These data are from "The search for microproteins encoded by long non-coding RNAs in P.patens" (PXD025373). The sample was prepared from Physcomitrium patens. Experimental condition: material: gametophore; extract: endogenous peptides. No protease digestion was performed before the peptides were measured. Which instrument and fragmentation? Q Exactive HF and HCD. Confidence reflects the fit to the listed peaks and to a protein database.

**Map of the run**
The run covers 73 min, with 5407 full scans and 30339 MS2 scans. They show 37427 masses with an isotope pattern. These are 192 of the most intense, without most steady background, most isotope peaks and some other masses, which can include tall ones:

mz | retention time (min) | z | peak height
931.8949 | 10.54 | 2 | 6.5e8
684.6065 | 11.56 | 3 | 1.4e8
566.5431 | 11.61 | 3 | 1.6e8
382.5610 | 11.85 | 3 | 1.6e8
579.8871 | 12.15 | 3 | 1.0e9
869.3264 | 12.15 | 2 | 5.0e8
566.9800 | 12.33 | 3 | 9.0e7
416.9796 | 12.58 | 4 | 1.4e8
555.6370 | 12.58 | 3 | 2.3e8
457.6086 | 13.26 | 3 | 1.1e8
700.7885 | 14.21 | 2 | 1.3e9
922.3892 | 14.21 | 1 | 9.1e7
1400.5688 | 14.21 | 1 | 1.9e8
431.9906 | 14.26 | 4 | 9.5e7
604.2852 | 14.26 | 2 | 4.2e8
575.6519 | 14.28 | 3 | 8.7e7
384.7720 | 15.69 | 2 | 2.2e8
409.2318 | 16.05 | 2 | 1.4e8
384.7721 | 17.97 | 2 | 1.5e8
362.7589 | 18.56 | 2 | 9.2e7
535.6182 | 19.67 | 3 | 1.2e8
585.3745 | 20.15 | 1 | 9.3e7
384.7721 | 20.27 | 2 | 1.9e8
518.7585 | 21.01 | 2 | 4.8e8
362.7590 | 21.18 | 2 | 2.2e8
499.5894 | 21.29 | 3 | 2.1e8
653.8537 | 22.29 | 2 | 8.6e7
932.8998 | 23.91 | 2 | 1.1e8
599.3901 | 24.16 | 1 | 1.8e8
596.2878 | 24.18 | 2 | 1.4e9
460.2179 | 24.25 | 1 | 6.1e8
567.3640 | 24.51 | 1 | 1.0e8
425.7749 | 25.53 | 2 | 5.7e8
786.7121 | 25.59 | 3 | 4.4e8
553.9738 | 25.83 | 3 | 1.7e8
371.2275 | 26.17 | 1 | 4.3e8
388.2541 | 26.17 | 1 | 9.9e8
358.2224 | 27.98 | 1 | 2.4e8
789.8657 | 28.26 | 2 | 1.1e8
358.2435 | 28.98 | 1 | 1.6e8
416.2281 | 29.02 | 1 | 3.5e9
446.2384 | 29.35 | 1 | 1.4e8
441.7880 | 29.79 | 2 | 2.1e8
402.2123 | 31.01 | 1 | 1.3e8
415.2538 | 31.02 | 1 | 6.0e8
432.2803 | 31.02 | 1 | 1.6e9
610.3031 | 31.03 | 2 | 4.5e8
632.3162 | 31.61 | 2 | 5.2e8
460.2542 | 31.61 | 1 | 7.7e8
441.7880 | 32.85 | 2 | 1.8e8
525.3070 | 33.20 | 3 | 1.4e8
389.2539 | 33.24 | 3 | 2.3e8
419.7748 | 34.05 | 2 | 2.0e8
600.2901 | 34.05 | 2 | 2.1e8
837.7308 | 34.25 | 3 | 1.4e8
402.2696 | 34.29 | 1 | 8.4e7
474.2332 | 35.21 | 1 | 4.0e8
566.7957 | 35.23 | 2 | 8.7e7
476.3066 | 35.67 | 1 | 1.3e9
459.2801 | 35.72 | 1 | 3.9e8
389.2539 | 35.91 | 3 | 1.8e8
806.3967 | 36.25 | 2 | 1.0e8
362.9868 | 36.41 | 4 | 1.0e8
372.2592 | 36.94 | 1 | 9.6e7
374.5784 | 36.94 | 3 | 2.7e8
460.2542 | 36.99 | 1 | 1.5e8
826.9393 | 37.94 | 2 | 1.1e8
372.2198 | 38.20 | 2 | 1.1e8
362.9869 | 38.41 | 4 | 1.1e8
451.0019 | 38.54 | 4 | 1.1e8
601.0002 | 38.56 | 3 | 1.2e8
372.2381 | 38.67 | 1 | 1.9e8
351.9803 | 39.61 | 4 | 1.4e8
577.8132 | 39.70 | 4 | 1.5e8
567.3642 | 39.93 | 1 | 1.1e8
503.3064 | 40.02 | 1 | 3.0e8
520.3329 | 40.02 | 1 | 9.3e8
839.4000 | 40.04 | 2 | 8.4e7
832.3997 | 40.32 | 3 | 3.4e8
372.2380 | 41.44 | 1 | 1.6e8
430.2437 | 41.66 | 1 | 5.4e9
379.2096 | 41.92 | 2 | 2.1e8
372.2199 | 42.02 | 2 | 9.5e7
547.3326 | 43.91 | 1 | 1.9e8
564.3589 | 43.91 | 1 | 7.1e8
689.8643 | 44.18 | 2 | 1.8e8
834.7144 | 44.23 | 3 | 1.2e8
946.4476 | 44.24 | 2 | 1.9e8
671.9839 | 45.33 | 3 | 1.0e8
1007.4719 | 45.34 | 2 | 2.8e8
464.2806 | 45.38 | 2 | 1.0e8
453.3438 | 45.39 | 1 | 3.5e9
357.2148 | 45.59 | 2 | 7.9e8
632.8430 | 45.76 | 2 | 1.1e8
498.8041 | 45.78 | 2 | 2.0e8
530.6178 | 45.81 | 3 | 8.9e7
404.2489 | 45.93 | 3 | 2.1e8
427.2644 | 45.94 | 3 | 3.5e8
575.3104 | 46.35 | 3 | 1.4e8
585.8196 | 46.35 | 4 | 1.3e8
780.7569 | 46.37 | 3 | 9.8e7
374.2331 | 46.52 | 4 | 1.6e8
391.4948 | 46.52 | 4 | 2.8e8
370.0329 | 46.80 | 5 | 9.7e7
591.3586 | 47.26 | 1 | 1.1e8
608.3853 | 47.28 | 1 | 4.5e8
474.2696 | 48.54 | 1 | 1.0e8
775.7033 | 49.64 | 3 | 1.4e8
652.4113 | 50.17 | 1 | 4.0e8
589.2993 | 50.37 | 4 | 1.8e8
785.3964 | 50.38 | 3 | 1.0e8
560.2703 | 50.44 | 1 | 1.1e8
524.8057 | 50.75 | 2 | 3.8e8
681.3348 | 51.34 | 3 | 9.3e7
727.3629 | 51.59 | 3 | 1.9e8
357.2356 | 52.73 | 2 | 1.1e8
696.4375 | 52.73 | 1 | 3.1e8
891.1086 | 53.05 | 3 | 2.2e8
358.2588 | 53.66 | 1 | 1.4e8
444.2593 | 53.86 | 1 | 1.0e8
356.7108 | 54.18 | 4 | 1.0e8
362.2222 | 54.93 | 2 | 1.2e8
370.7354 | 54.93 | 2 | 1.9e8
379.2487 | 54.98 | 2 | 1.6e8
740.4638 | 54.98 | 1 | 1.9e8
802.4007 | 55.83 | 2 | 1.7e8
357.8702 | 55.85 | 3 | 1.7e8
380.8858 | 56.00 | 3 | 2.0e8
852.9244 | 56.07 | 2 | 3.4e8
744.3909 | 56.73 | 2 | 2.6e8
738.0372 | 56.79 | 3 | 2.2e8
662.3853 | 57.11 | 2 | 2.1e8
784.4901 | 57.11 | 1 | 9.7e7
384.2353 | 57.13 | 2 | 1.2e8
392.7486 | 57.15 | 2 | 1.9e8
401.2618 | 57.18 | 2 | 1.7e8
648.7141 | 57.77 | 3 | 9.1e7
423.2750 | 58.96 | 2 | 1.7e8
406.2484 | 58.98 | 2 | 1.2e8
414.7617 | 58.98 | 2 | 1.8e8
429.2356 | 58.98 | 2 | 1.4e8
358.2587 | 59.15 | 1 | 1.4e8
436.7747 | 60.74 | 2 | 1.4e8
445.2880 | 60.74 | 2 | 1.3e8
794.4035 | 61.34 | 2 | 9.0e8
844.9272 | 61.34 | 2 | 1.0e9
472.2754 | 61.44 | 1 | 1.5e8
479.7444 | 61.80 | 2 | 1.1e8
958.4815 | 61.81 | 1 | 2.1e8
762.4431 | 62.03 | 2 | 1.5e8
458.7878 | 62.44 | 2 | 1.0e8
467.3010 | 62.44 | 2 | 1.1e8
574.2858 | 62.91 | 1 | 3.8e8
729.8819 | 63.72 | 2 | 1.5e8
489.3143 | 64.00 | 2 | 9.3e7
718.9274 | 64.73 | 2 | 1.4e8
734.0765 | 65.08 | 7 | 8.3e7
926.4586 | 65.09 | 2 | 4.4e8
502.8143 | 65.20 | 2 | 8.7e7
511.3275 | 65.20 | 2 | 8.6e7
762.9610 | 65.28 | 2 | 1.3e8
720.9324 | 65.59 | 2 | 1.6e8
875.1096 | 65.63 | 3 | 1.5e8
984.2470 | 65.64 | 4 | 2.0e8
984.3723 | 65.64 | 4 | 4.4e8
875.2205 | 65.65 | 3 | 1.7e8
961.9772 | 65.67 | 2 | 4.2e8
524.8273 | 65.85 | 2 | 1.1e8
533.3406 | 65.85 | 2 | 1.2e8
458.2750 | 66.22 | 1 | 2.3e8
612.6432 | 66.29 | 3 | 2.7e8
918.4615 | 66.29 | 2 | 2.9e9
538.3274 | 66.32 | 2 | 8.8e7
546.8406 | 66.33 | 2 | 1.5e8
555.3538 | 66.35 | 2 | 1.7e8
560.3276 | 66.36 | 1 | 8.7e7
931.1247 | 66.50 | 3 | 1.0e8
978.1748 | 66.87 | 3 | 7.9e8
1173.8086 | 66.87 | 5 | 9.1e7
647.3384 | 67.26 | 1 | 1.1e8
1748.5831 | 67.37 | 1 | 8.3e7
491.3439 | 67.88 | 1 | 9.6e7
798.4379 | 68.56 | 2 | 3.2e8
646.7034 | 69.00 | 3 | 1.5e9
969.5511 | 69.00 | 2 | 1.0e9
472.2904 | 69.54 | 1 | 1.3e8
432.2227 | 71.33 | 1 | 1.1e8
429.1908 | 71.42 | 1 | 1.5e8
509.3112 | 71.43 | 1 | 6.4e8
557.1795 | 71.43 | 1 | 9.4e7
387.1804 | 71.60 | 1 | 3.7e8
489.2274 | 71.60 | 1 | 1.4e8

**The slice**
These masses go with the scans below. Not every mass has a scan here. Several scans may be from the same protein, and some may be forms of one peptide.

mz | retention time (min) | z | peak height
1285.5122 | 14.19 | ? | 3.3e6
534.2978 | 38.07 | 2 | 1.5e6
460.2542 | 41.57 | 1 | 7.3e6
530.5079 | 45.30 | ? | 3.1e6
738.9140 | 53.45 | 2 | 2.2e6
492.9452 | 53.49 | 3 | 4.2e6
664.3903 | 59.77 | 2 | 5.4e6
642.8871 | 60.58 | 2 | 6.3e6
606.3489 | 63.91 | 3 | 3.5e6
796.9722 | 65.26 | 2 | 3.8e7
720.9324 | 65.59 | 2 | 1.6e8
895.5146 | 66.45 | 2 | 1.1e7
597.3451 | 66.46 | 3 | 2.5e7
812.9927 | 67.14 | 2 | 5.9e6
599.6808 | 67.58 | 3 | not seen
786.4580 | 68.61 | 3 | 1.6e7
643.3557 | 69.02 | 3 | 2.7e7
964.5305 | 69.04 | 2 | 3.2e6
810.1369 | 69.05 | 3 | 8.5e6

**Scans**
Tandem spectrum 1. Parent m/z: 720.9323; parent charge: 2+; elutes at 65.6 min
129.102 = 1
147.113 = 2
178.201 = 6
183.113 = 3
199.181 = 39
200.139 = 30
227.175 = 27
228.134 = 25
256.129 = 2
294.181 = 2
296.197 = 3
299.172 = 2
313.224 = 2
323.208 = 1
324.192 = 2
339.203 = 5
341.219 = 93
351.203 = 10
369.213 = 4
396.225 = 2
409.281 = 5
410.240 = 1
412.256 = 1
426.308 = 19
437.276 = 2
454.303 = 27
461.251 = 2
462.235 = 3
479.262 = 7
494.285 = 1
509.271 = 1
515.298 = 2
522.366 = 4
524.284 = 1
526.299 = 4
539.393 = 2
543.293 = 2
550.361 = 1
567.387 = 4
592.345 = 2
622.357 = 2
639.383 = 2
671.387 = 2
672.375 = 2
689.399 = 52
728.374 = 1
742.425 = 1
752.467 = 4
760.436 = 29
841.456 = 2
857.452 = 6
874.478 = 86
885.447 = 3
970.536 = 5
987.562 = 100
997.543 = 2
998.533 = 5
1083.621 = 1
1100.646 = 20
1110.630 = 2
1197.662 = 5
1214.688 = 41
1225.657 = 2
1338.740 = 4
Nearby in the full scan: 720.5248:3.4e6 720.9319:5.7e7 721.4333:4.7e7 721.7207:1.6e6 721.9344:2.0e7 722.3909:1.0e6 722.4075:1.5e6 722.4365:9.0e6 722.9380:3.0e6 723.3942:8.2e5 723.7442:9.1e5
Top candidate: LINIINAPLQGFK (99%)
Peak annotations: {"129.102": "y1-H2O", "147.113": "y1", "199.181": "a2", "200.139": "int IN-CO", "227.175": "b2", "228.134": "int IN", "294.181": "y2", "299.172": "int INA", "313.224": "a3", "323.208": "b3-H2O", "324.192": "b3-NH3", "339.203": "int PLQ", "341.219": "b3", "351.203": "y3", "396.225": "int INAP", "410.240": "int APLQ", "412.256": "int IINA", "426.308": "a4", "437.276": "b4-NH3", "454.303": "b4", "461.251": "y4-H2O", "462.235": "y4-NH3", "479.262": "y4", "494.285": "y9++", "539.393": "a5", "543.293": "int PLQGF", "550.361": "b5-NH3", "567.387": "b5", "592.345": "y5", "672.375": "y6-NH3", "689.399": "y6", "752.467": "b7", "760.436": "y7", "857.452": "y8-NH3", "874.478": "y8", "970.536": "y9-NH3", "987.562": "y9", "1083.621": "y10-NH3", "1100.646": "y10", "1197.662": "y11-NH3", "1214.688": "y11"}

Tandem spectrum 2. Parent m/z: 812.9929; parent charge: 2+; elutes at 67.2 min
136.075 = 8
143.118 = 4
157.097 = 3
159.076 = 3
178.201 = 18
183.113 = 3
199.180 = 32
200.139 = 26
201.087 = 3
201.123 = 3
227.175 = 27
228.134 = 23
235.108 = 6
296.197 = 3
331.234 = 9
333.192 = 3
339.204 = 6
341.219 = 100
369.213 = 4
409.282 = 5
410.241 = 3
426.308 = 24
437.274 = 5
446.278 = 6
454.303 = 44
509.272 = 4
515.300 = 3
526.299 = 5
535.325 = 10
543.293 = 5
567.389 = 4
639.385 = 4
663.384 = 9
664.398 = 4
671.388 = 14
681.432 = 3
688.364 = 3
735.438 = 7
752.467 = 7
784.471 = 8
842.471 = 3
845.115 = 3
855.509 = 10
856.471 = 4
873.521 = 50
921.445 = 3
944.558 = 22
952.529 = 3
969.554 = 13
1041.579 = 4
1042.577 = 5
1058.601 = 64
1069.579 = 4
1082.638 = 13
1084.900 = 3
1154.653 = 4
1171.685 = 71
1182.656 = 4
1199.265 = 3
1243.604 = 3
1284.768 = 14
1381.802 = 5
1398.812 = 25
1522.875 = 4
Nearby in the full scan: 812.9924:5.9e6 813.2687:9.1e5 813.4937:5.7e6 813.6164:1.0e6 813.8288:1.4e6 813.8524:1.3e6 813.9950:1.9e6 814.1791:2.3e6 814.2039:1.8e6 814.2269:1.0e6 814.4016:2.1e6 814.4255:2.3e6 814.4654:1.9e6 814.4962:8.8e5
Relative to scan 1, this peptide measures about 184.12 Da heavier. The peaks in common include scan 1's b2, b3, b4, b5 and b7. Moved by the same mass: that scan's y1 to 331.234 (y3 here), y3 to 535.325 (y5 here), y4 to 663.384 (y6 here), y6 to 873.521 (y8 here), y7 to 944.558 (y9 here).
Top candidate: LINIINAPLQGFKIA (99%)
Peak annotations: {"199.180": "a2", "200.139": "int IN-CO", "227.175": "b2", "228.134": "int IN", "331.234": "y3", "333.192": "int GFK", "339.204": "int PLQ", "341.219": "b3", "410.241": "int APLQ", "426.308": "a4", "437.274": "b4-NH3", "446.278": "int GFKI", "454.303": "b4", "535.325": "y5", "543.293": "int PLQGF", "567.389": "b5", "663.384": "y6", "664.398": "b6-NH3", "671.388": "int PLQGFK", "681.432": "b6", "735.438": "b7-NH3", "752.467": "b7", "873.521": "y8", "944.558": "y9", "1041.579": "y10-NH3", "1058.601": "y10", "1154.653": "y11-NH3", "1171.685": "y11", "1284.768": "y12", "1398.812": "y13"}

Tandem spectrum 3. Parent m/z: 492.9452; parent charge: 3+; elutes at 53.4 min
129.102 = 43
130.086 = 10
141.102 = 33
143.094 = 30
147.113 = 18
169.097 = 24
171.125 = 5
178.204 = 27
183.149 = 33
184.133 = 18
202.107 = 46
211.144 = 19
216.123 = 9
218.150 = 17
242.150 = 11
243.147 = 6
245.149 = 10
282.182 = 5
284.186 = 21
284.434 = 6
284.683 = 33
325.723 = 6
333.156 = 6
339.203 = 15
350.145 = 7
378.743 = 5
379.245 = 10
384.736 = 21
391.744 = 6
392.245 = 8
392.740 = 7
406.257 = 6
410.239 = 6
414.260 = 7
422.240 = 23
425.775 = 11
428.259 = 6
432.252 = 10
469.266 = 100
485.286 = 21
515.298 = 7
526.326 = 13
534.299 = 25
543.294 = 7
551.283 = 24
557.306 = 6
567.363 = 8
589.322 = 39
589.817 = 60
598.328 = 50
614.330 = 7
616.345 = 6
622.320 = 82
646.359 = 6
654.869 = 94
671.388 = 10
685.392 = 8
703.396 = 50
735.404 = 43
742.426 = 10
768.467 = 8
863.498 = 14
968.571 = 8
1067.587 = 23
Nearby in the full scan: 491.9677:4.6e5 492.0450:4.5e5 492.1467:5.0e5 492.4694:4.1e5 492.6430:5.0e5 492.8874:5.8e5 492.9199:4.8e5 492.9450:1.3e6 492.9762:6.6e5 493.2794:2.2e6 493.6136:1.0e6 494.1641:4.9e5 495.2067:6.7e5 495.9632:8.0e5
Top candidate: APLQGFKIAEGFAK (99%)
Peak annotations: {"129.102": "y1-H2O", "130.086": "y1-NH3", "141.102": "a2", "147.113": "y1", "169.097": "b2", "183.149": "int PL-CO", "211.144": "int PL", "218.150": "y2", "242.150": "int LQ", "282.182": "b3", "333.156": "int QGF", "339.203": "int PLQ", "410.239": "b4", "422.240": "y4", "428.259": "b8++", "432.252": "y8++", "469.266": "y13+++", "534.299": "y10++", "543.294": "int PLQGF", "551.283": "y5", "589.322": "y11-H2O++", "589.817": "y11-NH3++", "598.328": "y11++", "614.330": "b6", "622.320": "y6", "646.359": "y12-NH3++", "654.869": "y12++", "671.388": "int PLQGFK", "703.396": "y13++", "735.404": "y7", "742.426": "b7", "863.498": "y8", "1067.587": "y10"}

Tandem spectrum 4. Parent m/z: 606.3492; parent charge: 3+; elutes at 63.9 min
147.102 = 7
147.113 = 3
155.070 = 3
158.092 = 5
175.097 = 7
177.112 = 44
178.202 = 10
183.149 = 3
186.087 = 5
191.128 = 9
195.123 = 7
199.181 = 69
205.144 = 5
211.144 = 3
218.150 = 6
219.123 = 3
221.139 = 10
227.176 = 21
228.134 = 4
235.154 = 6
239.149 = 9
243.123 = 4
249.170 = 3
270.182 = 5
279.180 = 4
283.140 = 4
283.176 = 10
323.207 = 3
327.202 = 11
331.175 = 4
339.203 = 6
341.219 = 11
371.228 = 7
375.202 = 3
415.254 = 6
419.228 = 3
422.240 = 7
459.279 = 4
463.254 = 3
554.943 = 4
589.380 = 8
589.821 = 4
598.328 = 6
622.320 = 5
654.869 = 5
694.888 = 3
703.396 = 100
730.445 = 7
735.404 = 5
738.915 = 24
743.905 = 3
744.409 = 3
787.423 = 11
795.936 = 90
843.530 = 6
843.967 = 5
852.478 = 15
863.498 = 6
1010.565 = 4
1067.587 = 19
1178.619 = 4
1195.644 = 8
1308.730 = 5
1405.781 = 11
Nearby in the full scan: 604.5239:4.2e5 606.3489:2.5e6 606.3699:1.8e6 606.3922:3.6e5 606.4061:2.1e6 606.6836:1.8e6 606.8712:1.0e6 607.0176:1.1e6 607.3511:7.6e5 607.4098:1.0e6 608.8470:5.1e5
Relative to scan 3, this peptide measures about 340.21 Da heavier. The peaks in common include that scan's y4, y6, y7, y8, y10, y11++, y12++ and y13++.
Top candidate: IINAPLQGFKIAEGFAK (99%)
Peak annotations: {"147.113": "y1", "158.092": "int NA-CO", "183.149": "int PL-CO", "186.087": "int NA", "199.181": "a2", "211.144": "int PL", "218.150": "y2", "227.176": "b2", "228.134": "int IN", "283.140": "int NAP", "323.207": "b3-H2O", "339.203": "int PLQ", "341.219": "b3", "422.240": "y4", "598.328": "y11++", "622.320": "y6", "654.869": "y12++", "694.888": "y13-NH3++", "703.396": "y13++", "735.404": "y7", "738.915": "y14++", "787.423": "y15-NH3++", "795.936": "y15++", "843.967": "y16-NH3++", "852.478": "y16++", "863.498": "y8", "1010.565": "y9", "1067.587": "y10", "1178.619": "y11-NH3", "1195.644": "y11", "1308.730": "y12", "1405.781": "y13"}

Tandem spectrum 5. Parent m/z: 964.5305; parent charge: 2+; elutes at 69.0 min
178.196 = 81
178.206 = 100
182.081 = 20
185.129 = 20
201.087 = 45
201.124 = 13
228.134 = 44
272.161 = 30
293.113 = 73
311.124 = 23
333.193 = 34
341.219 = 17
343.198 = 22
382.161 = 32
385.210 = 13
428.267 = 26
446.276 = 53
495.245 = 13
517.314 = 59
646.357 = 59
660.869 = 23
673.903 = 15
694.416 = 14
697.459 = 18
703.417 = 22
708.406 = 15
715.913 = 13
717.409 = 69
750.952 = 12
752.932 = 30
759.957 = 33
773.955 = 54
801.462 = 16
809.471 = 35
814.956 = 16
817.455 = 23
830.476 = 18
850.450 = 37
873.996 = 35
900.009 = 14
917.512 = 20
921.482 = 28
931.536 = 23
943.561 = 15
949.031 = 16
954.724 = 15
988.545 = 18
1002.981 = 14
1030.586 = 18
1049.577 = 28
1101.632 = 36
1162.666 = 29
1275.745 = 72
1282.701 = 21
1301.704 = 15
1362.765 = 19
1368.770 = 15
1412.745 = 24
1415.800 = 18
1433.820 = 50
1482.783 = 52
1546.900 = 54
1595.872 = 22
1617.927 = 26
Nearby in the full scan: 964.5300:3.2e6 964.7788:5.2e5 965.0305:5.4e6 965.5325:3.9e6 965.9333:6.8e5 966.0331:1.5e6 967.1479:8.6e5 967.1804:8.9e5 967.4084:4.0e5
Top candidate: GFKIAEGFAKIISAIAEY (99%)
Peak annotations: {"182.081": "y1", "185.129": "int IA", "201.087": "int AE", "201.124": "int IS", "272.161": "int ISA", "293.113": "y2-H2O", "311.124": "y2", "333.193": "b3", "343.198": "int SAIA", "382.161": "y3", "385.210": "int AIAE", "428.267": "b4-H2O", "446.276": "b4", "495.245": "y4", "517.314": "b5", "646.357": "b6", "708.406": "b14-H2O++", "717.409": "b14++", "773.955": "b15++", "809.471": "b16++", "850.450": "b8", "873.996": "b17++", "921.482": "b9", "1049.577": "b10", "1162.666": "b11", "1275.745": "b12", "1282.701": "y12", "1362.765": "b13", "1415.800": "b14-H2O", "1433.820": "b14", "1482.783": "y14", "1546.900": "b15", "1595.872": "y15", "1617.927": "b16"}

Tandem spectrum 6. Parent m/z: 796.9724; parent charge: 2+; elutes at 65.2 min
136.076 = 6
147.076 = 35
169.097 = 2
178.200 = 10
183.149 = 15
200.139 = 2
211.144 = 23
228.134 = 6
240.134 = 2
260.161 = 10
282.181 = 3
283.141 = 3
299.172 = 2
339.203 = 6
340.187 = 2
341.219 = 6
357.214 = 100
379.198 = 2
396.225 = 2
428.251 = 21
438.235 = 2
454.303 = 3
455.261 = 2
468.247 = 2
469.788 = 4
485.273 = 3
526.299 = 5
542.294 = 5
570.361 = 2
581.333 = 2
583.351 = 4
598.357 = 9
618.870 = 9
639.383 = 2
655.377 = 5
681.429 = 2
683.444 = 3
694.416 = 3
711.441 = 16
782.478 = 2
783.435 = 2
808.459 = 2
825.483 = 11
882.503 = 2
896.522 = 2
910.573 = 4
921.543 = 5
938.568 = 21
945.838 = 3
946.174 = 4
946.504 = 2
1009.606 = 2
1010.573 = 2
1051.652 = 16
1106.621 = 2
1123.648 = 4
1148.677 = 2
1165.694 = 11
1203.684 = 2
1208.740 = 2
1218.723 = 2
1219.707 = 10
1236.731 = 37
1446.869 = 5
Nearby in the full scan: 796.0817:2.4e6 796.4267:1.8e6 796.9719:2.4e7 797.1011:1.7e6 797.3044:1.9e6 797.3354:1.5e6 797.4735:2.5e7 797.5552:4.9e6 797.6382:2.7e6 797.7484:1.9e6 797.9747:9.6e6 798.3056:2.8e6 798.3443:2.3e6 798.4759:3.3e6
Top candidate: KEVQLINIINAPLQ (99%)
Peak annotations: {"147.076": "y1", "169.097": "int AP", "183.149": "int PL-CO", "200.139": "int VQ-CO", "211.144": "int PL", "228.134": "int VQ", "240.134": "b2-H2O", "260.161": "y2", "282.181": "int APL", "283.141": "int NAP", "299.172": "int INA", "339.203": "b3-H2O", "340.187": "b3-NH3", "341.219": "int VQL", "357.214": "b3", "396.225": "int INAP", "428.251": "y4", "454.303": "int VQLI", "455.261": "int NIIN", "468.247": "b4-NH3", "469.788": "b8++", "485.273": "b4", "542.294": "y5", "570.361": "a5", "581.333": "b5-NH3", "583.351": "b10++", "598.357": "b5", "618.870": "b11++", "655.377": "y6", "683.444": "a6", "694.416": "b6-NH3", "711.441": "b6", "808.459": "b7-NH3", "825.483": "b7", "882.503": "y8", "910.573": "a8", "921.543": "b8-NH3", "938.568": "b8", "1051.652": "b9", "1148.677": "b10-NH3", "1165.694": "b10", "1208.740": "a11", "1218.723": "b11-H2O", "1219.707": "b11-NH3", "1236.731": "b11", "1446.869": "b13"}

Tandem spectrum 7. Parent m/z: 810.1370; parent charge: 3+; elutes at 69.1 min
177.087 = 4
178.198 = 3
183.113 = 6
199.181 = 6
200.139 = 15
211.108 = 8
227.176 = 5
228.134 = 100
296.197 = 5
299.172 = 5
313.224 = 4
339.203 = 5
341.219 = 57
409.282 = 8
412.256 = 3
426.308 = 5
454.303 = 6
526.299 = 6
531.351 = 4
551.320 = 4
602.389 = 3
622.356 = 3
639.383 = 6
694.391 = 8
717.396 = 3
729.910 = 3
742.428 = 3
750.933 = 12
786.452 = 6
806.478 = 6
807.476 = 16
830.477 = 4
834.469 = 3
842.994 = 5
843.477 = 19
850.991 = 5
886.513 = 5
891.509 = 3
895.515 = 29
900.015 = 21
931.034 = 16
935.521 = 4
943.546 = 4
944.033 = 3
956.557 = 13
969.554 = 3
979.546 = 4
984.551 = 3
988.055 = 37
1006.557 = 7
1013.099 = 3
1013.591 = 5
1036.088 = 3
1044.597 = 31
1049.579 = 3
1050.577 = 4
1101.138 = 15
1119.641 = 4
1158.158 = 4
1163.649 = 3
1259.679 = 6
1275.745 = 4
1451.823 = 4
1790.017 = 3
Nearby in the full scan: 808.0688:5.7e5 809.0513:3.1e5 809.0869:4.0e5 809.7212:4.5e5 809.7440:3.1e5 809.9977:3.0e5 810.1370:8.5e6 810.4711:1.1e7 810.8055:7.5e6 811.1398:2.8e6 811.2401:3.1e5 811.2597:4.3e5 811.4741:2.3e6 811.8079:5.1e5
Top candidate: INIINAPLQGFKIAEGFAKIISA (99%)
Peak annotations: {"177.087": "y2", "199.181": "int II-CO", "200.139": "a2", "211.108": "b2-NH3", "227.176": "int II", "228.134": "b2", "299.172": "int INA", "313.224": "a3", "339.203": "int PLQ", "341.219": "b3", "412.256": "int IINA", "426.308": "a4", "454.303": "b4", "531.351": "y5", "551.320": "b5-NH3", "602.389": "y6", "622.356": "b6-NH3", "639.383": "b6", "806.478": "y8", "886.513": "y17-H2O++", "895.515": "y17++", "931.034": "y18++", "935.521": "y9", "979.546": "y19-NH3++", "988.055": "y19++", "1006.557": "y10", "1036.088": "y20-NH3++", "1044.597": "y20++", "1101.138": "y21++", "1119.641": "y11", "1158.158": "y22++", "1163.649": "b11-H2O", "1451.823": "y14", "1790.017": "y17"}

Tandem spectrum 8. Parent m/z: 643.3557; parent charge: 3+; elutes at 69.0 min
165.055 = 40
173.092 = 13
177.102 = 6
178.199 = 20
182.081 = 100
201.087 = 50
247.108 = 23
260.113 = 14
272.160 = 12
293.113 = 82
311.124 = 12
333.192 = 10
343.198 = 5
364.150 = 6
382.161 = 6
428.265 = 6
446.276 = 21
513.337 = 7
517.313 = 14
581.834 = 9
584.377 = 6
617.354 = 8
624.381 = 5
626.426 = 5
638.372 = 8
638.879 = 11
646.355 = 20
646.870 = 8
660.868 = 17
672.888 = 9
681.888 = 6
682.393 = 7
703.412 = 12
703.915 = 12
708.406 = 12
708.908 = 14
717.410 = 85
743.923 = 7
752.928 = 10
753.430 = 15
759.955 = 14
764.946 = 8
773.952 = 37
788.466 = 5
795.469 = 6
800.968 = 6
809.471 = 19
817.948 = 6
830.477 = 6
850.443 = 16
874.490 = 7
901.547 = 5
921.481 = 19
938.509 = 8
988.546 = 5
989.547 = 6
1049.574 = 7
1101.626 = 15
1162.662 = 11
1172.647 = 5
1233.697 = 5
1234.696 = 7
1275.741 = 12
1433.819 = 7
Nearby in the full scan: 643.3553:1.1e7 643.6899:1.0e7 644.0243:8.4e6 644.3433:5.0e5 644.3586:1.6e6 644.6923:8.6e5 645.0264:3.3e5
Same neutral mass as scan 5, at another charge and at about the same time. Shared peaks include scan 5's b12, b14, b14++, b15++, b16++, y1, y2 and y3.
Top candidate: GFKIAEGFAKIISAIAEY (99%)
Peak annotations: {"173.092": "int AE-CO", "177.102": "a2", "182.081": "y1", "201.087": "int AE", "272.160": "int ISA", "293.113": "y2-H2O", "311.124": "y2", "333.192": "b3", "343.198": "int SAIA", "364.150": "y3-H2O", "382.161": "y3", "428.265": "b4-H2O", "446.276": "b4", "517.313": "b5", "581.834": "b11++", "638.372": "b12++", "638.879": "b12++ M+1", "646.355": "b6", "672.888": "b13-H2O++", "681.888": "b13++", "682.393": "b13++ M+1", "708.406": "b14-H2O++", "708.908": "b14-H2O++ M+1", "717.410": "b14++", "764.946": "b15-H2O++", "773.952": "b15++", "809.471": "b16++", "850.443": "b8", "921.481": "b9", "1049.574": "b10", "1162.662": "b11", "1275.741": "b12", "1433.819": "b14"}

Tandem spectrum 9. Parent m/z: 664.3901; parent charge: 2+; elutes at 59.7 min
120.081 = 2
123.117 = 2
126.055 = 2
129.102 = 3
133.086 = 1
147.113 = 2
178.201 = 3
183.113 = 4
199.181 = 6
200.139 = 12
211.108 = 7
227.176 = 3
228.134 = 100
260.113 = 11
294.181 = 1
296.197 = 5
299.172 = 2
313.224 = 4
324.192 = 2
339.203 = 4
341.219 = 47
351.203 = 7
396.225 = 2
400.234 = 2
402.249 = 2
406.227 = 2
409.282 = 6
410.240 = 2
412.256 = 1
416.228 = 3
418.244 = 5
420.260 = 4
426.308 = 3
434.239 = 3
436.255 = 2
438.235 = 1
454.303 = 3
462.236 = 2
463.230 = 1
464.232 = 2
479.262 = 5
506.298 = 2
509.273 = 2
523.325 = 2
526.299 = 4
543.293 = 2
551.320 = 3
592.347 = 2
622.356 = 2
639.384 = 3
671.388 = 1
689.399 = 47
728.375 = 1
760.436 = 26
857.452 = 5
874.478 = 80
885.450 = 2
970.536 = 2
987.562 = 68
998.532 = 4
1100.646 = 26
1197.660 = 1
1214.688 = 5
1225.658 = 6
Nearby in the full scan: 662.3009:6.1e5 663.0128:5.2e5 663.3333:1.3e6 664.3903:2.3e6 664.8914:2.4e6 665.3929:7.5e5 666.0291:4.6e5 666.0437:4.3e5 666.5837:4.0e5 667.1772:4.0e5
Against scan 1, this peptide measures about 113.08 Da lighter. Recurring here: scan 1's y4, y5, y6, y7, y8, y9, y10 and y11. Shifted by that mass: that scan's b3 to 228.134 (b2 here), b4 to 341.219 (b3 here), b5 to 454.303 (b4 here), b7 to 639.384 (b6 here).
Top candidate: INIINAPLQGFK (99%)
Peak annotations: {"120.081": "immonium F", "129.102": "y1-H2O", "147.113": "y1", "199.181": "int II-CO", "200.139": "a2", "211.108": "b2-NH3", "227.176": "int II", "228.134": "b2", "294.181": "y2", "299.172": "int INA", "313.224": "a3", "324.192": "b3-NH3", "339.203": "int PLQ", "341.219": "b3", "351.203": "y3", "396.225": "int INAP", "410.240": "int APLQ", "412.256": "int IINA", "426.308": "a4", "454.303": "b4", "462.236": "y4-NH3", "479.262": "y4", "543.293": "int PLQGF", "551.320": "b5-NH3", "592.347": "y5", "622.356": "b6-NH3", "639.384": "b6", "689.399": "y6", "760.436": "y7", "857.452": "y8-NH3", "874.478": "y8", "970.536": "y9-NH3", "987.562": "y9", "1100.646": "y10", "1197.660": "y11-NH3", "1214.688": "y11"}

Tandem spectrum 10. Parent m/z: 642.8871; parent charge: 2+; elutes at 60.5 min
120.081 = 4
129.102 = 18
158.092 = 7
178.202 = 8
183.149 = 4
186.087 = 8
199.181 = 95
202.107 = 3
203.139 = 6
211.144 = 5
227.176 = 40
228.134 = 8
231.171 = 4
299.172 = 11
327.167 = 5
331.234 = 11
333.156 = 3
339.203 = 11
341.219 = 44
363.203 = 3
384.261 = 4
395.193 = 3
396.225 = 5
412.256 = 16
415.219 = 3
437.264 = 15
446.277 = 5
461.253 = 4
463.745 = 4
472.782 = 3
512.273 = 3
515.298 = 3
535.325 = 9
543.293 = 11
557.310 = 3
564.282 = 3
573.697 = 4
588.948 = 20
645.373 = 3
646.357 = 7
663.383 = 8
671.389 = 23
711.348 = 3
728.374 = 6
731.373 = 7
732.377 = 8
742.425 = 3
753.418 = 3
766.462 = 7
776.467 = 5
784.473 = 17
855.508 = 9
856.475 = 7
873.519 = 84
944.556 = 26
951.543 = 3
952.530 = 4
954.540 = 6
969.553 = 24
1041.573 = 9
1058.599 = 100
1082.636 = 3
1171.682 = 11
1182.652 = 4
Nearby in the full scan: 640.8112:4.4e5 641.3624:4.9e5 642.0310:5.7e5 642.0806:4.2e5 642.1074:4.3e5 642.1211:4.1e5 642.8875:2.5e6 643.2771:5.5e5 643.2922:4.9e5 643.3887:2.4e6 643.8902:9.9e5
Against scan 2, the neutral mass is about 340.21 Da lighter. Shared peaks include that scan's b3, y3, y5, y6, y8, y9, y10 and y11. Shifted by that mass: scan 2's b7 to 412.256 (b4 here).
Top candidate: IINAPLQGFKIA (99%)
Peak annotations: {"120.081": "immonium F", "158.092": "int NA-CO", "183.149": "int PL-CO", "186.087": "int NA", "199.181": "a2", "203.139": "y2", "211.144": "int PL", "227.176": "b2", "228.134": "int IN", "299.172": "int INA", "331.234": "y3", "333.156": "int QGF", "339.203": "int PLQ", "341.219": "b3", "384.261": "a4", "396.225": "int INAP", "412.256": "b4", "437.264": "y8++", "446.277": "int GFKI", "461.253": "int QGFK", "472.782": "y9++", "535.325": "y5", "543.293": "int PLQGF", "646.357": "y6-NH3", "663.383": "y6", "671.389": "int PLQGFK", "776.467": "y7", "873.519": "y8", "944.556": "y9", "954.540": "b9", "1041.573": "y10-NH3", "1058.599": "y10", "1082.636": "b10", "1171.682": "y11"}

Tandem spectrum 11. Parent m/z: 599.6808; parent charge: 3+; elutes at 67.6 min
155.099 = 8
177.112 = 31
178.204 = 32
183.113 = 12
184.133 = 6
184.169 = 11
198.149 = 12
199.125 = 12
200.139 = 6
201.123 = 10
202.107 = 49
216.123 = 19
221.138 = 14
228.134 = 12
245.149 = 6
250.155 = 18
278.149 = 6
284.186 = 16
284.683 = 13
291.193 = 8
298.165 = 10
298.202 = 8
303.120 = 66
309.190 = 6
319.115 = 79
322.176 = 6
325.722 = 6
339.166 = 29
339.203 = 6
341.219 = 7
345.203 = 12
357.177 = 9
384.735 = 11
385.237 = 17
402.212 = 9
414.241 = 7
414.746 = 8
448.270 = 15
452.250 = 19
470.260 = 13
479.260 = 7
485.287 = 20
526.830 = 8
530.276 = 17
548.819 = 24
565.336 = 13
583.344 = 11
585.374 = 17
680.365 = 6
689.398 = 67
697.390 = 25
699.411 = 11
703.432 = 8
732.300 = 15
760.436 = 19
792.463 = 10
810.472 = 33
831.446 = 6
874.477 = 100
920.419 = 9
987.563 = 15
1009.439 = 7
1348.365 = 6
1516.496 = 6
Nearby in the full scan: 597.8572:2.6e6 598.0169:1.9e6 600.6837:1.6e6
Against scan 1, the neutral mass is about 356.17 Da heavier. Recurring here: scan 1's y4, y6, y7, y8 and y9. Shifted by that mass: scan 1's b2 to 583.344 (b5 here), b3 to 697.390 (b6 here), b4 to 810.472 (b7 here).
Top candidate: EVQLINIINAPLQGFK (99%)
Peak annotations: {"201.123": "a2", "339.166": "b3-H2O", "339.203": "int PLQ", "341.219": "int VQL", "345.203": "y6++", "357.177": "b3", "452.250": "b4-H2O", "470.260": "b4", "479.260": "y4", "565.336": "b5-H2O", "583.344": "b5", "680.365": "b6-NH3", "689.398": "y6", "697.390": "b6", "760.436": "y7", "792.463": "b7-H2O", "810.472": "b7", "874.477": "y8", "987.563": "y9"}

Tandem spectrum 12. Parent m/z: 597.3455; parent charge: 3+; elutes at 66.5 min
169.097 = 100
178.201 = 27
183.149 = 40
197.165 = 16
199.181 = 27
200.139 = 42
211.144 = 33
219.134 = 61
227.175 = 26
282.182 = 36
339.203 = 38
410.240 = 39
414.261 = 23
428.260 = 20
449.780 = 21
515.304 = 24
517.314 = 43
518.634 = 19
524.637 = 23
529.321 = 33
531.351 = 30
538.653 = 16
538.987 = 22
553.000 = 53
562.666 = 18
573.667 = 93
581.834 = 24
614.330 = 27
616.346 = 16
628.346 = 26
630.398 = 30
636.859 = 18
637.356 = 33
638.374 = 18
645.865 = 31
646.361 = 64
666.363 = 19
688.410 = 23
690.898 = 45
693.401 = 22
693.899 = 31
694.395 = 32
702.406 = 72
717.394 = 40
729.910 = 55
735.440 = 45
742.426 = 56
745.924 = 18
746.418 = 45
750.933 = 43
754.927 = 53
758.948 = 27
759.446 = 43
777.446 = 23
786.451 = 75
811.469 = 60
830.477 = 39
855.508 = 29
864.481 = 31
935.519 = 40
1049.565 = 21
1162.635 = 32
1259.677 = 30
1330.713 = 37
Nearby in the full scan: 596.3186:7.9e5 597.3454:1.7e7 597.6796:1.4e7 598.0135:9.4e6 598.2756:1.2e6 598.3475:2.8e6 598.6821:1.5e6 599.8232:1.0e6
Compared with scan 3, this peptide measures about 313.20 Da heavier. Shared peaks include that scan's b2, b3, b4, b6, b7 and b8++. Shifted by that mass, divided by the ion's charge: that scan's y2 to 531.351 (y5 here), y4 to 735.440 (y7 here), y5 to 864.481 (y8 here), y6 to 935.519 (y9 here), y10++ to 690.898 (y13++ here).
Top candidate: APLQGFKIAEGFAKIIS (99%)
Peak annotations: {"169.097": "b2", "183.149": "int PL-CO", "199.181": "int II-CO", "200.139": "int AK", "211.144": "int PL", "219.134": "y2", "227.175": "int II", "282.182": "b3", "339.203": "int PLQ", "410.240": "b4", "428.260": "b8++", "531.351": "y5", "573.667": "y16+++", "614.330": "b6", "690.898": "y13++", "729.910": "b14++", "735.440": "y7", "742.426": "b7", "745.924": "y14-H2O++", "746.418": "y14-NH3++", "754.927": "y14++", "777.446": "b15-H2O++", "786.451": "b15++", "811.469": "y15++", "855.508": "b8", "864.481": "y8", "935.519": "y9", "1259.677": "b12", "1330.713": "b13"}

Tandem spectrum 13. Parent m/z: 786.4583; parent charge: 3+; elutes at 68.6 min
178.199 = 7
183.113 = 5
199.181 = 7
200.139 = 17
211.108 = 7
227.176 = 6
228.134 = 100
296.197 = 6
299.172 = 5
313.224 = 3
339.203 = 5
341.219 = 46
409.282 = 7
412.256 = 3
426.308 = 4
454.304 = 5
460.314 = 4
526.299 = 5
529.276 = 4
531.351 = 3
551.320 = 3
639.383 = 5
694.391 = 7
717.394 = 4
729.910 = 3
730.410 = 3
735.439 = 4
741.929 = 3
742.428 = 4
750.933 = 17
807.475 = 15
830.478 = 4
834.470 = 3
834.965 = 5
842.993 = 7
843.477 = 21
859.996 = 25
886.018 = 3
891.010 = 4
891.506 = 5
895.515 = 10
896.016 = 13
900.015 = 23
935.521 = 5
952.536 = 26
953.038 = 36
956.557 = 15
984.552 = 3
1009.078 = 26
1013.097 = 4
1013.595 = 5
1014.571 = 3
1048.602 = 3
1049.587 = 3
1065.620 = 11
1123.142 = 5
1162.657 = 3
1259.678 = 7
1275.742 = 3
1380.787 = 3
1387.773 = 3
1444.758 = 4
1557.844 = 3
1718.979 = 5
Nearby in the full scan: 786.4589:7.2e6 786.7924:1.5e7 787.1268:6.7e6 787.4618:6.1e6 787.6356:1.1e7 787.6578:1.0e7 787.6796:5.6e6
Against scan 7, the neutral mass is about 71.04 Da lighter. The peaks in common include that scan's b2, b3, b4 and b6. Moved by the same mass: scan 7's y5 to 460.314 (y4 here), y6 to 531.351 (y5 here), y8 to 735.439 (y7 here), y10 to 935.521 (y9 here), y11 to 1048.602 (y10 here).
Top candidate: INIINAPLQGFKIAEGFAKIIS (99%)
Peak annotations: {"199.181": "int II-CO", "200.139": "a2", "211.108": "b2-NH3", "227.176": "int II", "228.134": "b2", "299.172": "int INA", "313.224": "a3", "339.203": "int PLQ", "341.219": "b3", "412.256": "int IINA", "426.308": "a4", "454.304": "b4", "460.314": "y4", "531.351": "y5", "551.320": "b5-NH3", "639.383": "b6", "735.439": "y7", "859.996": "y16++", "895.515": "y17++", "896.016": "y17++ M+1", "935.521": "y9", "952.536": "y18++", "953.038": "y18++ M+1", "1009.078": "y19++", "1048.602": "y10", "1065.620": "y20++", "1380.787": "y13", "1718.979": "y16"}

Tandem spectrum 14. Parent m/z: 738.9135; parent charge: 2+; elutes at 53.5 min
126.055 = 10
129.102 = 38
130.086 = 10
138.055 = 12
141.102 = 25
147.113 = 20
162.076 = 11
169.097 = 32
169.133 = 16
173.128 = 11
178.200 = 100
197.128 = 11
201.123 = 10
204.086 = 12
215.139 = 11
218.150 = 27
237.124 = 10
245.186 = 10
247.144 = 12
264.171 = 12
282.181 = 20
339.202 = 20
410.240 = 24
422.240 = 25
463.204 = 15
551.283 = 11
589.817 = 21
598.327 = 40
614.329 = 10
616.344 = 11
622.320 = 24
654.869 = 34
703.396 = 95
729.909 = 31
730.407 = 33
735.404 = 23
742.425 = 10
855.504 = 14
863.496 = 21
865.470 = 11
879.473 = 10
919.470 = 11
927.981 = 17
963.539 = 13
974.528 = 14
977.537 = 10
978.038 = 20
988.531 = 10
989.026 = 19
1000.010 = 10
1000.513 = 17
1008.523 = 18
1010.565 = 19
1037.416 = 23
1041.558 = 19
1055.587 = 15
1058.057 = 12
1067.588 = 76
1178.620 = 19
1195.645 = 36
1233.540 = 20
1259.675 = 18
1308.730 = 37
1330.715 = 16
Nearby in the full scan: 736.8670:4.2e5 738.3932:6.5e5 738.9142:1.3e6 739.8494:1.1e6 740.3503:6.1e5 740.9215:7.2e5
Same neutral mass as scan 3, at another charge and at about the same time. Recurring here: scan 3's y5, y6, y7, y8, y10, y11++, y12++ and y13++.
Top candidate: APLQGFKIAEGFAK (99%)
Peak annotations: {"129.102": "y1-H2O", "130.086": "y1-NH3", "141.102": "a2", "147.113": "y1", "169.097": "b2", "201.123": "y2-NH3", "218.150": "y2", "264.171": "b3-H2O", "282.181": "b3", "339.202": "int PLQ", "410.240": "b4", "422.240": "y4", "551.283": "y5", "589.817": "y11-NH3++", "598.327": "y11++", "614.329": "b6", "622.320": "y6", "654.869": "y12++", "703.396": "y13++", "729.909": "prec-H2O++", "730.407": "prec-NH3++", "735.404": "y7", "742.425": "b7", "855.504": "b8", "863.496": "y8", "1010.565": "y9", "1055.587": "b10", "1067.588": "y10", "1178.620": "y11-NH3", "1195.645": "y11", "1259.675": "b12", "1308.730": "y12", "1330.715": "b13"}

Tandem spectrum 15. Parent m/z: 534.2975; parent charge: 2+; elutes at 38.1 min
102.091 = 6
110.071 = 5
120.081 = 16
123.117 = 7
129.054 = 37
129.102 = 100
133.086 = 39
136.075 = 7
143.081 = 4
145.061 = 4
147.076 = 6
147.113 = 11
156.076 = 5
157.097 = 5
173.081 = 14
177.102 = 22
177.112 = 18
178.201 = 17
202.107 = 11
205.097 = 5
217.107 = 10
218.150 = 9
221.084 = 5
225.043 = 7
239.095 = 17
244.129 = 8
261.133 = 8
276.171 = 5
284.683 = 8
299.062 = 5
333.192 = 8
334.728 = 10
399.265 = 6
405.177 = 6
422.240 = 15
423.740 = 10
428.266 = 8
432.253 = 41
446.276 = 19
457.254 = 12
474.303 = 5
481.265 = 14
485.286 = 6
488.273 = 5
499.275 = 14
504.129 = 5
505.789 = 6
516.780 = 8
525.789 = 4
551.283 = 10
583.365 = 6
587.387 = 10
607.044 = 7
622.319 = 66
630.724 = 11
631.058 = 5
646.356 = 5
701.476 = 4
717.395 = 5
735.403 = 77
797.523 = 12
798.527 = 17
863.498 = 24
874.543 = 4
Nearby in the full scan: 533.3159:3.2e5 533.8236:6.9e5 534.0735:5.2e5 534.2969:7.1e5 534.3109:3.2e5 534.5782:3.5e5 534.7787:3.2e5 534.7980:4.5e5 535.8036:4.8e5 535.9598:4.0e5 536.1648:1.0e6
Against scan 14, this peptide measures about 409.23 Da lighter. Shared peaks include that scan's y1, y2, y4, y5, y6, y7 and y8. Moved by the same mass: that scan's b6 to 205.097 (b2 here), b7 to 333.192 (b3 here), b8 to 446.276 (b4 here), b10 to 646.356 (b6 here).
Top candidate: GFKIAEGFAK (99%)
Peak annotations: {"120.081": "immonium F", "129.102": "y1-H2O", "147.113": "y1", "177.102": "a2", "205.097": "b2", "218.150": "y2", "276.171": "int FK", "333.192": "b3", "405.177": "int AEGF", "422.240": "y4", "423.740": "y8-NH3++", "428.266": "b4-H2O", "432.253": "y8++", "446.276": "b4", "505.789": "y9++", "525.789": "prec-NH3++", "551.283": "y5", "622.319": "y6", "646.356": "b6", "717.395": "y7-H2O", "735.403": "y7", "863.498": "y8"}

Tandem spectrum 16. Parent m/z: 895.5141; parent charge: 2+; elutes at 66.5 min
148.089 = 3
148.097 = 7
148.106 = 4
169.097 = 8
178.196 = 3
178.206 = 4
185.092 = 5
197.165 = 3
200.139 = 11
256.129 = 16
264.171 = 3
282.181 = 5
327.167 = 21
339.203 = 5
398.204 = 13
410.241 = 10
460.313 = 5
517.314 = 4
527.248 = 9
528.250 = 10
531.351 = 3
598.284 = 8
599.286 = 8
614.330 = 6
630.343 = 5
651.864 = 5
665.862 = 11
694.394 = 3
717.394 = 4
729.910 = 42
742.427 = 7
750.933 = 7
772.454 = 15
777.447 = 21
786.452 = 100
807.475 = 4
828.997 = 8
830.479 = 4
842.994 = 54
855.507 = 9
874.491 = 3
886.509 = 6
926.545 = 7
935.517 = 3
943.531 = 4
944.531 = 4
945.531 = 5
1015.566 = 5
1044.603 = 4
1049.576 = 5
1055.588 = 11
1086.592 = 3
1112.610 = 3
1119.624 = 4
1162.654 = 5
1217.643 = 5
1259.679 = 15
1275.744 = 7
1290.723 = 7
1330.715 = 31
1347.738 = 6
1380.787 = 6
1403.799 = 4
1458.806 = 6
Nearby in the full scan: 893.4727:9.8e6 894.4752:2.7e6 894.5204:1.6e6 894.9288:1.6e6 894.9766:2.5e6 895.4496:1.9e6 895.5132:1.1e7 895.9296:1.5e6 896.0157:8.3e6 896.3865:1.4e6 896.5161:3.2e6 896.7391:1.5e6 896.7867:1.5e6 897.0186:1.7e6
Same neutral mass as scan 12, at another charge and at about the same time. Recurring here: that scan's b7, b8, b12, b13, b14++, b15++, y5 and y9.
Top candidate: APLQGFKIAEGFAKIIS (99%)
Peak annotations: {"169.097": "b2", "200.139": "int AK", "264.171": "b3-H2O", "282.181": "b3", "339.203": "int PLQ", "410.241": "b4", "460.313": "y4", "531.351": "y5", "614.330": "b6", "630.343": "b12++", "665.862": "b13++", "729.910": "b14++", "742.427": "b7", "777.447": "b15-H2O++", "786.452": "b15++", "842.994": "b16++", "855.507": "b8", "886.509": "prec-H2O++", "926.545": "b9", "935.517": "y9", "1055.588": "b10", "1112.610": "b11", "1259.679": "b12", "1330.715": "b13", "1380.787": "y13", "1458.806": "b14"}

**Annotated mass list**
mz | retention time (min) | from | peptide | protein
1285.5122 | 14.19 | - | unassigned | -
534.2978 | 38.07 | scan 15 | GFKIAEGFAK | Uncharacterized protein (A0A2K1JIX3)
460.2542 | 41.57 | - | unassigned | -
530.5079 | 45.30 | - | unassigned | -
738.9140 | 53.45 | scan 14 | APLQGFKIAEGFAK | Uncharacterized protein (A0A2K1JIX3)
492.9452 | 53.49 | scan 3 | APLQGFKIAEGFAK | Uncharacterized protein (A0A2K1JIX3)
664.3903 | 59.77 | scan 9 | INIINAPLQGFK | Uncharacterized protein (A0A2K1JIX3)
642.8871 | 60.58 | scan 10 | IINAPLQGFKIA | Uncharacterized protein (A0A2K1JIX3)
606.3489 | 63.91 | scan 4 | IINAPLQGFKIAEGFAK | Uncharacterized protein (A0A2K1JIX3)
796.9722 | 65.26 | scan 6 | KEVQLINIINAPLQ | Uncharacterized protein (A0A2K1JIX3)
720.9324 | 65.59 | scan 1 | LINIINAPLQGFK | Uncharacterized protein (A0A2K1JIX3)
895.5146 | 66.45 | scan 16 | APLQGFKIAEGFAKIIS | Uncharacterized protein (A0A2K1JIX3)
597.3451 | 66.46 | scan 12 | APLQGFKIAEGFAKIIS | Uncharacterized protein (A0A2K1JIX3)
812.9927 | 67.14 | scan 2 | LINIINAPLQGFKIA | Uncharacterized protein (A0A2K1JIX3)
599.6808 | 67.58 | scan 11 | EVQLINIINAPLQGFK | Uncharacterized protein (A0A2K1JIX3)
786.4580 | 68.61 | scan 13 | INIINAPLQGFKIAEGFAKIIS | Uncharacterized protein (A0A2K1JIX3)
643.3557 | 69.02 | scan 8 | GFKIAEGFAKIISAIAEY | Uncharacterized protein (A0A2K1JIX3)
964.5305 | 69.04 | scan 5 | GFKIAEGFAKIISAIAEY | Uncharacterized protein (A0A2K1JIX3)
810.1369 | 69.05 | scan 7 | INIINAPLQGFKIAEGFAKIISA | Uncharacterized protein (A0A2K1JIX3)

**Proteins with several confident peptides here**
- Scans 1, 2, 3, 4, 5, 6, 7, 8, 9, 10, 11, 12, 13, 14, 15 and 16: 13 peptides of Uncharacterized protein (LOC112291799, A0A2K1JIX3). These scans cover residues 218-249 of its 543 residues.